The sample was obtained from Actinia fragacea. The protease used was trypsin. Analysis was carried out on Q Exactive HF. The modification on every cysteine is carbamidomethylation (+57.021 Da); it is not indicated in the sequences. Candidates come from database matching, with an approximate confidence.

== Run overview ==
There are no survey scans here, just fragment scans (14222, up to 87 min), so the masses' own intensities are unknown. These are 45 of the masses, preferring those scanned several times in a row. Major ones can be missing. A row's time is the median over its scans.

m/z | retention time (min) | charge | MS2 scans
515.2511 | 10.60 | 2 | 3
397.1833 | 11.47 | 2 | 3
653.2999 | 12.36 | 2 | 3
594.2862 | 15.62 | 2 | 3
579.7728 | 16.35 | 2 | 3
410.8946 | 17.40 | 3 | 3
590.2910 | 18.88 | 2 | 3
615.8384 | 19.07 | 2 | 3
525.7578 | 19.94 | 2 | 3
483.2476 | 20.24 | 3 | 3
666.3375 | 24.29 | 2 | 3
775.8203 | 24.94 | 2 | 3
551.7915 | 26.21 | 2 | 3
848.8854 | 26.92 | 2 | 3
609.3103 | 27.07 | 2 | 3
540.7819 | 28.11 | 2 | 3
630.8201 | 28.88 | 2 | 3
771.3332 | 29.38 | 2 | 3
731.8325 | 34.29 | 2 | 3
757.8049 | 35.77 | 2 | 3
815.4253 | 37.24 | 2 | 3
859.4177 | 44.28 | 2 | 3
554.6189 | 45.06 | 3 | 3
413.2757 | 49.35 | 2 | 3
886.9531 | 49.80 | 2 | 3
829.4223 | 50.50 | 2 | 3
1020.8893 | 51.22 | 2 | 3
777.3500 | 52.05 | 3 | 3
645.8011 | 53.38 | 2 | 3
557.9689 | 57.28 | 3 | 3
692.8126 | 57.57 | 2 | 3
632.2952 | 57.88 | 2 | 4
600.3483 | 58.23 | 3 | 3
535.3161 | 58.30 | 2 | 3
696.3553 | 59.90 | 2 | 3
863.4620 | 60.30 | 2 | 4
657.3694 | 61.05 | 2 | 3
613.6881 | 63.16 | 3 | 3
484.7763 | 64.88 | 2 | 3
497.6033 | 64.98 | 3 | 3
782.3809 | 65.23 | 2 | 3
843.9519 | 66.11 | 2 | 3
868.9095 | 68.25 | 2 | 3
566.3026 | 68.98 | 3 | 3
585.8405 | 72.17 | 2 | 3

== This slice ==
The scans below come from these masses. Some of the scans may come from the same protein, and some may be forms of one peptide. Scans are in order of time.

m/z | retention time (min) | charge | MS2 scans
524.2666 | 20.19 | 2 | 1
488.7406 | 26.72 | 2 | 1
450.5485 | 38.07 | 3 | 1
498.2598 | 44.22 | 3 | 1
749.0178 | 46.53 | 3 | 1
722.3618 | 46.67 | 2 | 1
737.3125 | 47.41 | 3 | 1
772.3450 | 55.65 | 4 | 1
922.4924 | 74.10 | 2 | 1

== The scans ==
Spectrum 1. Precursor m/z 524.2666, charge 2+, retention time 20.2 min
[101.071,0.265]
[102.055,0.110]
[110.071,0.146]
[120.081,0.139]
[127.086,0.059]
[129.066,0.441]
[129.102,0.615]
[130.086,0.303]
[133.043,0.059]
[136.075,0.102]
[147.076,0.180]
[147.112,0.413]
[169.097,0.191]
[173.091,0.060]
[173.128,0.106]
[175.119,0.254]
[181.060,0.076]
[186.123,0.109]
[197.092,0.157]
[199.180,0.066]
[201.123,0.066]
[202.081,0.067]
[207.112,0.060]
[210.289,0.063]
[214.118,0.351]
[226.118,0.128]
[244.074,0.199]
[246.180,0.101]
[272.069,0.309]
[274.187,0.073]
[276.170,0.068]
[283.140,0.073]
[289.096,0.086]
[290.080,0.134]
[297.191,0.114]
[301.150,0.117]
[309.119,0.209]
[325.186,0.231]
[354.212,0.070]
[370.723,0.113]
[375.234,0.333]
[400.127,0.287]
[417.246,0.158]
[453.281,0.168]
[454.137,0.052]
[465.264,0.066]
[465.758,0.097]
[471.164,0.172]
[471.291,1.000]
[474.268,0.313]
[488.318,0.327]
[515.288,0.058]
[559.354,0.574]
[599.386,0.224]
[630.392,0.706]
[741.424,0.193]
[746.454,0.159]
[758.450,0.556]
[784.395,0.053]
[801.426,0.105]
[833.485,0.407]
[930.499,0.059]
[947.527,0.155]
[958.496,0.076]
Candidate peptides:
1) ECQAALTVR	firm, 99%
Source protein: Golgi apparatus protein 1-like isoform X1 (LOC116292546, A0A6P8HIS0, Actinia tenebrosa)
Peak identities:
immonium Q 101.071
a1 102.055
immonium C(cam) 133.043
TV-CO internal 173.128
y1 175.119
TV internal 201.123
b2-H2O 272.069
y2 274.187
CQ internal 289.096
b2 290.080
y7-H2O²⁺ 370.723
y3 375.234
b3-H2O 400.127
b4-H2O 471.164
y4-NH3 471.291
y4 488.318
y5 559.354
y6 630.392
y7-NH3 741.424
y7 758.450

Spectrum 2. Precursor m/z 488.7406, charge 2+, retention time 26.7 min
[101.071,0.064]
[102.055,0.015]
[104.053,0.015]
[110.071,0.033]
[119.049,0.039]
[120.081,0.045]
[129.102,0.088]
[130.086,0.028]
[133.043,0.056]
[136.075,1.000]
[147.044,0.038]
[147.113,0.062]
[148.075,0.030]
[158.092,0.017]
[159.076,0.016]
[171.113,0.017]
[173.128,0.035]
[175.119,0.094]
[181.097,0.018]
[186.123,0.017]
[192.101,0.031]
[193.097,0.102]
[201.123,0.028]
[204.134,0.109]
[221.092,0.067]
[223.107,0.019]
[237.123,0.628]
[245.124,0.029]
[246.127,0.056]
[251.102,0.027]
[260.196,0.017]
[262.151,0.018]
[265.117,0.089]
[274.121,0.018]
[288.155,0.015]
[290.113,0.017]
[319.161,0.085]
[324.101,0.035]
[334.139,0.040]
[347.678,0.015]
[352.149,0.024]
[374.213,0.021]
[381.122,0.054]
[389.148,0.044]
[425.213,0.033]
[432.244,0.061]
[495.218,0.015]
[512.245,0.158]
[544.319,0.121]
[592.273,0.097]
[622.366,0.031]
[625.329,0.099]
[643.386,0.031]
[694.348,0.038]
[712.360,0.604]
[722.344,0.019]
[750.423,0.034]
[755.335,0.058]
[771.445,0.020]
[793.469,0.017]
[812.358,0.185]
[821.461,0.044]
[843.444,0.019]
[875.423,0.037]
Candidate peptides:
1) SYTLSYSR	firm, 99%
Source protein: Uncharacterized protein LOC116298543 (LOC116298543, A0A6P8ICS9, Actinia tenebrosa)
Peak identities:
immonium Y 136.075
y1-NH3 158.092
y1 175.119
a2 223.107
y2-NH3 245.124
b2 251.102
y2 262.151
b3-H2O 334.139
b3 352.149
y3 425.213
y4-NH3 495.218
y4 512.245
y5 625.329

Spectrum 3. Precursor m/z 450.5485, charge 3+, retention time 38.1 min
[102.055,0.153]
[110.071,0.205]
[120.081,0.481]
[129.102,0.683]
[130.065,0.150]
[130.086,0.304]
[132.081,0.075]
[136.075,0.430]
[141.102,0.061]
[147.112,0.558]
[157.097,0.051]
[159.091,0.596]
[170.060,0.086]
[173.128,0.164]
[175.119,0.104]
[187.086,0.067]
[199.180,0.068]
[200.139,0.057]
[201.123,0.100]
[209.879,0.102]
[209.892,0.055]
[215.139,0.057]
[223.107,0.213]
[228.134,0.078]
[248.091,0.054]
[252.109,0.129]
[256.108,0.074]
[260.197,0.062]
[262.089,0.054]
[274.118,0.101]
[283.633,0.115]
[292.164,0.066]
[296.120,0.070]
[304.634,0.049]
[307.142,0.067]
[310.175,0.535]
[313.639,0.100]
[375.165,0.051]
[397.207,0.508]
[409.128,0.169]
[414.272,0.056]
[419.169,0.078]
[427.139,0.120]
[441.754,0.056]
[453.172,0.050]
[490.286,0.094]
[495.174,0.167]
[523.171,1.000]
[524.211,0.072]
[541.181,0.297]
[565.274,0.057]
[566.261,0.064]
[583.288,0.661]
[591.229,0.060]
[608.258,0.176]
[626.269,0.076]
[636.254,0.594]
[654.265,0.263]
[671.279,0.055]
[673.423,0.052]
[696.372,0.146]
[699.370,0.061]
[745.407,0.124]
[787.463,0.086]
Candidate peptides:
1) ECHNLLWSYK	firm, 99%
Source protein: Golgi apparatus protein 1-like isoform X1 (LOC116292546, A0A6P8HIS0, Actinia tenebrosa)
Peak identities:
a1 102.055
immonium H 110.071
y1-H2O 129.102
y1-NH3 130.086
immonium Y 136.075
y1 147.112
immonium W 159.091
NL-CO internal 200.139
NL internal 228.134
HN internal 252.109
WS-H2O internal 256.108
WS internal 274.118
y4-NH3²⁺ 283.633
y2-H2O 292.164
y2 310.175
y3 397.207
b3-H2O 409.128
b3 427.139
b4-H2O 523.171
b4 541.181
y4-H2O 565.274
y4-NH3 566.261
y4 583.288
a5 626.269
b5-H2O 636.254
b5 654.265
y5 696.372

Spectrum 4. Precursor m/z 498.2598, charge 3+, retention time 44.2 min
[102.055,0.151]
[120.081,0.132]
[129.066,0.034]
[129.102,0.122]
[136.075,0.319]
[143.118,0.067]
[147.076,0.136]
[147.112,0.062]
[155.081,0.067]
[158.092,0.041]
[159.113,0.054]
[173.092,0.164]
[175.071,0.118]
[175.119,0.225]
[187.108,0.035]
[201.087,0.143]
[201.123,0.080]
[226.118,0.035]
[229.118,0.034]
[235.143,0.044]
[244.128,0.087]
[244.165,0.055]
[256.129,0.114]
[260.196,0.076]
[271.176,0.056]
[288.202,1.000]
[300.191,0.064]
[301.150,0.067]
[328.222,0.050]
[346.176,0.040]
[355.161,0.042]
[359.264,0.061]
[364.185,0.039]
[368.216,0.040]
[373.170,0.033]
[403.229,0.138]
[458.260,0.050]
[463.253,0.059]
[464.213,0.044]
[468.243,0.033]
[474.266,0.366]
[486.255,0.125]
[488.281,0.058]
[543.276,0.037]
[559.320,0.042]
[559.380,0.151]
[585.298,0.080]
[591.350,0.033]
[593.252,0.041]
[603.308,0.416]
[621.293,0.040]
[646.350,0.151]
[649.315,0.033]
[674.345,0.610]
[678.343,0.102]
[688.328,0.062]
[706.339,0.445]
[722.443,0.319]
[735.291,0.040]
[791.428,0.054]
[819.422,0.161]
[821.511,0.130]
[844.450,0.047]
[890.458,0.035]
Candidate peptides: none found

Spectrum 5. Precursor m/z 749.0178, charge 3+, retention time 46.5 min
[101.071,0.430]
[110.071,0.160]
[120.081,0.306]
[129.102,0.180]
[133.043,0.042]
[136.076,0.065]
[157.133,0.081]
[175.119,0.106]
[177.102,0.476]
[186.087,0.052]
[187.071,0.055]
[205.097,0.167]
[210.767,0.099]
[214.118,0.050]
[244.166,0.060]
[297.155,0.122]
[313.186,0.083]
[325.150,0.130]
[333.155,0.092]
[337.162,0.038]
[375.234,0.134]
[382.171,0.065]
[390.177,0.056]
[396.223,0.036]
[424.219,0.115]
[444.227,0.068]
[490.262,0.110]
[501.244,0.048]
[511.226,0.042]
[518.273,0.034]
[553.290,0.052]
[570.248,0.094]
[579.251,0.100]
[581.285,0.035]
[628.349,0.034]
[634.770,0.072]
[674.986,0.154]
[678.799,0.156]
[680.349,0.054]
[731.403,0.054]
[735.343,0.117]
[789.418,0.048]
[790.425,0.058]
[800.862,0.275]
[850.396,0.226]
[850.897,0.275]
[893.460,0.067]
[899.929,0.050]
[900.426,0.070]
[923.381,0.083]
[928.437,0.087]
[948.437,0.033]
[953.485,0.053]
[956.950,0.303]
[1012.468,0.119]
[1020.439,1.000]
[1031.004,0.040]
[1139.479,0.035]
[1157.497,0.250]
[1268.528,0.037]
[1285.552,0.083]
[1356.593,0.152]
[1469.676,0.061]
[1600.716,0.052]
Candidate peptides:
1) GFQGGVVMLAQHPSCADDISR	firm, 99%
Source protein: Golgi apparatus protein 1-like isoform X1 (LOC116292546, A0A6P8HIS0, Actinia tenebrosa)
Peak identities:
immonium Q 101.071
immonium H 110.071
immonium F 120.081
immonium C(cam) 133.043
y1 175.119
a2 177.102
QG internal 186.087
AD internal 187.071
b2 205.097
GGV internal 214.118
LAQ internal 313.186
b3 333.155
AQH internal 337.162
y3 375.234
b4 390.177
MLAQ internal 444.227
y4 490.262
y10-H2O²⁺ 570.248
y10²⁺ 579.251
y11-NH3²⁺ 634.770
y12²⁺ 678.799
y13²⁺ 735.343
y14²⁺ 800.862
y15²⁺ 850.396
y15²⁺ M+1 850.897
y16²⁺ 899.929
y16²⁺ M+1 900.426
y8 923.381
y17²⁺ 928.437
y18-NH3²⁺ 948.437
y18²⁺ 956.950
y19-NH3²⁺ 1012.468
y9 1020.439
y10-H2O 1139.479
y10 1157.497
y11-NH3 1268.528
y11 1285.552
y12 1356.593
y13 1469.676
y14 1600.716

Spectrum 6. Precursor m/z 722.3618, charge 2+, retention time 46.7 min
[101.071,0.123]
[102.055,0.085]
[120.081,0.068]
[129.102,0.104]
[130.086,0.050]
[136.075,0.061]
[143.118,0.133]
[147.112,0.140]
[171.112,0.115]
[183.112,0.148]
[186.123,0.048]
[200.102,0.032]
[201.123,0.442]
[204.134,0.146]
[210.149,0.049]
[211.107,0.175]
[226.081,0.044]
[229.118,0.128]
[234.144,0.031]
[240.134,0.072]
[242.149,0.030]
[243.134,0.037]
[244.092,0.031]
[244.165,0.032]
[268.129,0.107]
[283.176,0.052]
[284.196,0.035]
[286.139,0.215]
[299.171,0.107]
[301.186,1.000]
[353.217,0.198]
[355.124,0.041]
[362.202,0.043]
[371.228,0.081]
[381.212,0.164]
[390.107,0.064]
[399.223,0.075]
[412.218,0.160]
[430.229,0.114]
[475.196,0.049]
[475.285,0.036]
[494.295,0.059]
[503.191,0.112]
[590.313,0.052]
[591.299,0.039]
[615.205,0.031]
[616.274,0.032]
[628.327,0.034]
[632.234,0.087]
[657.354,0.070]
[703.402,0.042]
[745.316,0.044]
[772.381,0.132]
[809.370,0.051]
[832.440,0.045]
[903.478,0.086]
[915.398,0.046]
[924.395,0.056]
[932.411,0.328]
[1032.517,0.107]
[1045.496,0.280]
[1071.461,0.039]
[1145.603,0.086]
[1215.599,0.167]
Candidate peptides:
1) EVGLLCDNIEPGK	firm, 99%
Source protein: Golgi apparatus protein 1-like isoform X1 (LOC116292546, A0A6P8HIS0, Actinia tenebrosa)
Peak identities:
a1 102.055
y1-H2O 129.102
y1-NH3 130.086
y1 147.112
y2-H2O 186.123
a2 201.123
y2 204.134
b2-H2O 211.107
b2 229.118
IE internal 243.134
b3-H2O 268.129
y3-H2O 283.176
GLL internal 284.196
b3 286.139
y3 301.186
a4 371.228
b4-H2O 381.212
CDN internal 390.107
b4 399.223
y4-H2O 412.218
y4 430.229
b5-H2O 494.295
LCDN internal 503.191
y6 657.354
y7 772.381
y8 932.411
y9 1045.496
y11 1215.599
Probable co-eluting peptide: VAQLEAEIDIQSK (2+, m/z 722.39): b2 171.112, y2 234.144, b3 299.171, y3 362.202, y4 475.285, y5 590.313, y7 832.440, y8 903.478, y9 1032.517, y10 1145.603

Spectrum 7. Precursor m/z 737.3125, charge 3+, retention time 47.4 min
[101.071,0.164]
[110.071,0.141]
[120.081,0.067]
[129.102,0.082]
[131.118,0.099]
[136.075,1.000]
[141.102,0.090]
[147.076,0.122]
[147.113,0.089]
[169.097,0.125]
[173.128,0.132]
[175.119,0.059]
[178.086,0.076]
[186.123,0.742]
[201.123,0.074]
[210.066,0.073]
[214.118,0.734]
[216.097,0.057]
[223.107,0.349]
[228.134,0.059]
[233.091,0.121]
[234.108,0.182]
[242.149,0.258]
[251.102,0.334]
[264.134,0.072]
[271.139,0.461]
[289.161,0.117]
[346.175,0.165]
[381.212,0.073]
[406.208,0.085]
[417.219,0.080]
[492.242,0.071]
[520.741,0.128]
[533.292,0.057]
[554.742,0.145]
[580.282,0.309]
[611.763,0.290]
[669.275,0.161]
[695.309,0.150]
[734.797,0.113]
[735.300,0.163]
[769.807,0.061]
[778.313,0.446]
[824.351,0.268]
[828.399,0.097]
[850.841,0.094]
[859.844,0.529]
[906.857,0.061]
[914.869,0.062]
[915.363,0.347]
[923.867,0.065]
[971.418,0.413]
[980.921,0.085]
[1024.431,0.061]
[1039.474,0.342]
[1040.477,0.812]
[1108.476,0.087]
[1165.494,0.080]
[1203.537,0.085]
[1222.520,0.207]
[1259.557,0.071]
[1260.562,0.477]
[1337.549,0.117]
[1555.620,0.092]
Candidate peptides:
1) YTVQYSMDGGHFEDYQGGR	firm, 99%
Source protein: Uncharacterized protein LOC116298543 (LOC116298543, A0A6P8ICS9, Actinia tenebrosa)
Peak identities:
immonium Q 101.071
immonium H 110.071
immonium F 120.081
immonium Y 136.075
TV-CO internal 173.128
y1 175.119
TV internal 201.123
YS-CO internal 223.107
VQ internal 228.134
YS-H2O internal 233.091
YS internal 251.102
y3 289.161
b3-H2O 346.175
y4 417.219
b4 492.242
y9²⁺ 554.742
y5 580.282
y11²⁺ 611.763
y12²⁺ 669.275
y6 695.309
y13²⁺ 734.797
y13²⁺ M+1 735.300
y14-NH3²⁺ 769.807
y14²⁺ 778.313
y7 824.351
y15-H2O²⁺ 850.841
y15²⁺ 859.844
y16-H2O²⁺ 914.869
y16-NH3²⁺ 915.363
y16²⁺ 923.867
y8 971.418
y9 1108.476
y10 1165.494
y11 1222.520
y12 1337.549
y14 1555.620

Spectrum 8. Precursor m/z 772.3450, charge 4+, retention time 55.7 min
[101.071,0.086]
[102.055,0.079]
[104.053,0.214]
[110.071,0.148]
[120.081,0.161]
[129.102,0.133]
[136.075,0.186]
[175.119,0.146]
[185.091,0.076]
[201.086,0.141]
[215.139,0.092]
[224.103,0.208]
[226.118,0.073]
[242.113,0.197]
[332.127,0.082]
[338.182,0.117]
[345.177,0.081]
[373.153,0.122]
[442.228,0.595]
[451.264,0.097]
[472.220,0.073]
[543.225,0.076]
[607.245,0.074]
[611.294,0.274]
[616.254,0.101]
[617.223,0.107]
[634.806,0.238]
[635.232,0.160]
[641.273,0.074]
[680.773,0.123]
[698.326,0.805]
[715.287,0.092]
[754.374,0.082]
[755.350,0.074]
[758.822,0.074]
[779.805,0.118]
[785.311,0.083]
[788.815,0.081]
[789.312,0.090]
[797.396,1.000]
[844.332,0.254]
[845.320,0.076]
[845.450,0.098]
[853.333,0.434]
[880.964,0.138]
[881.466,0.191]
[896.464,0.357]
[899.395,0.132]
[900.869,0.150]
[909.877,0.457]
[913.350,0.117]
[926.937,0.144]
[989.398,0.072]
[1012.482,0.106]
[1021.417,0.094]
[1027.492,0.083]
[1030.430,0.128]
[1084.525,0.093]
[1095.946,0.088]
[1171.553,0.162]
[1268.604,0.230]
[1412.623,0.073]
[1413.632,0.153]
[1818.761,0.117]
Candidate peptides:
1) EHCHAPAWNQESDELPTGMVVSCLYR	firm, 99%
Source protein: Golgi apparatus protein 1-like isoform X1 (LOC116292546, A0A6P8HIS0, Actinia tenebrosa)
Peak identities:
immonium Q 101.071
a1 102.055
immonium M 104.053
immonium H 110.071
immonium Y 136.075
y1 175.119
y2 338.182
y3 451.264
b9-H2O²⁺ 543.225
b10-H2O²⁺ 607.245
y4 611.294
b10²⁺ 616.254
b5-H2O 617.223
b5 635.232
b11²⁺ 680.773
y5 698.326
b12-H2O²⁺ 715.287
b7-H2O 785.311
y6 797.396
y7 896.464
b8 989.398
b18-H2O²⁺ 1021.417
y8 1027.492
b18²⁺ 1030.430
y9 1084.525
b19²⁺ 1095.946

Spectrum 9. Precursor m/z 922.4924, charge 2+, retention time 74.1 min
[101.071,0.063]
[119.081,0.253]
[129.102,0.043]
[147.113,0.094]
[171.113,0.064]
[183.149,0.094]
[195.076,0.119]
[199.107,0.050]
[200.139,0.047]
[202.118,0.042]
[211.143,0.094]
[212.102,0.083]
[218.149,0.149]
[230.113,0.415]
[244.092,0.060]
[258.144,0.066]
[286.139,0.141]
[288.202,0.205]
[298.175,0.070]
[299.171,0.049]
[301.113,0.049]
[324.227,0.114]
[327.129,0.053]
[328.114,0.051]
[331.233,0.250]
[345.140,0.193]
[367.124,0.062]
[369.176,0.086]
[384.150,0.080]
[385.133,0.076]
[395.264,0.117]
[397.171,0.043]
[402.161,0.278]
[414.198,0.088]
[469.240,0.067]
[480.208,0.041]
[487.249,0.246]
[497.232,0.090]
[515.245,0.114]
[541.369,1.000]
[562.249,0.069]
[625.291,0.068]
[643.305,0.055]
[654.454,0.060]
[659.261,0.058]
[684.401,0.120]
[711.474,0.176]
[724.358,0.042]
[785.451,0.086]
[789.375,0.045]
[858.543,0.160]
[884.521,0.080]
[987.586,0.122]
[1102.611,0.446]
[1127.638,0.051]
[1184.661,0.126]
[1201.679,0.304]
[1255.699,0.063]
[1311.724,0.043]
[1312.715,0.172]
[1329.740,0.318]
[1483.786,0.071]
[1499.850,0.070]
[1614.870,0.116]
Candidate peptides:
1) TQDGIQVDEFGLPILAK	firm, 99%
Source protein: Charged multivesicular body protein 5 (LOC116302441, A0A6P8ILD7, Actinia tenebrosa)
Peak identities:
immonium Q 101.071
y1-H2O 129.102
y1 147.113
GI internal 171.113
LP-CO internal 183.149
y2-H2O 200.139
a2 202.118
LP internal 211.143
b2-H2O 212.102
y2 218.149
b2 230.113
QD internal 244.092
DGI internal 286.139
GIQ internal 299.171
QDG internal 301.113
LPI internal 324.227
b3-H2O 327.129
b3-NH3 328.114
y3 331.233
b3 345.140
b4-H2O 384.150
b4-NH3 385.133
PILA internal 395.264
b4 402.161
QDGI internal 414.198
a5 487.249
b5-H2O 497.232
b5 515.245
y5 541.369
b6-H2O 625.291
b6 643.305
y6 654.454
y7 711.474
b7-H2O 724.358
y8 858.543
y9 987.586
y10 1102.611
y11-NH3 1184.661
y11 1201.679
y12-H2O 1311.724
y12-NH3 1312.715
y12 1329.740
y14 1499.850
y15 1614.870

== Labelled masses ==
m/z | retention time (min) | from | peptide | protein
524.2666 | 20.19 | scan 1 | ECQAALTVR | Golgi apparatus protein 1-like isoform X1 (A0A6P8HIS0)
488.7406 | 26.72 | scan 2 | SYTLSYSR | Uncharacterized protein LOC116298543 (A0A6P8ICS9)
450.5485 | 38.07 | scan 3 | ECHNLLWSYK | Golgi apparatus protein 1-like isoform X1 (A0A6P8HIS0)
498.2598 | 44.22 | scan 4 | not assigned | -
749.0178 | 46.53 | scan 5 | GFQGGVVMLAQHPSCADDISR | Golgi apparatus protein 1-like isoform X1 (A0A6P8HIS0)
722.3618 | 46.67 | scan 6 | EVGLLCDNIEPGK | Golgi apparatus protein 1-like isoform X1 (A0A6P8HIS0)
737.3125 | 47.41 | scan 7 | YTVQYSMDGGHFEDYQGGR | Uncharacterized protein LOC116298543 (A0A6P8ICS9)
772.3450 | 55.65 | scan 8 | EHCHAPAWNQESDELPTGMVVSCLYR | Golgi apparatus protein 1-like isoform X1 (A0A6P8HIS0)
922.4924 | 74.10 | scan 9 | TQDGIQVDEFGLPILAK | Charged multivesicular body protein 5 (A0A6P8ILD7)

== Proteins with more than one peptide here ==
- Scans 1, 3, 5, 6 and 8: 5 peptides of Golgi apparatus protein 1-like isoform X1 (LOC116292546, A0A6P8HIS0, Actinia tenebrosa). These scans cover residues 88-108, 137-146, 327-335, 553-578 and 978-990 of its 1141 residues.
- Scans 2 and 7: 2 peptides of Uncharacterized protein LOC116298543 (LOC116298543, A0A6P8ICS9, Actinia tenebrosa). These scans cover residues 1860-1867 and 2017-2035 of its 2433 residues.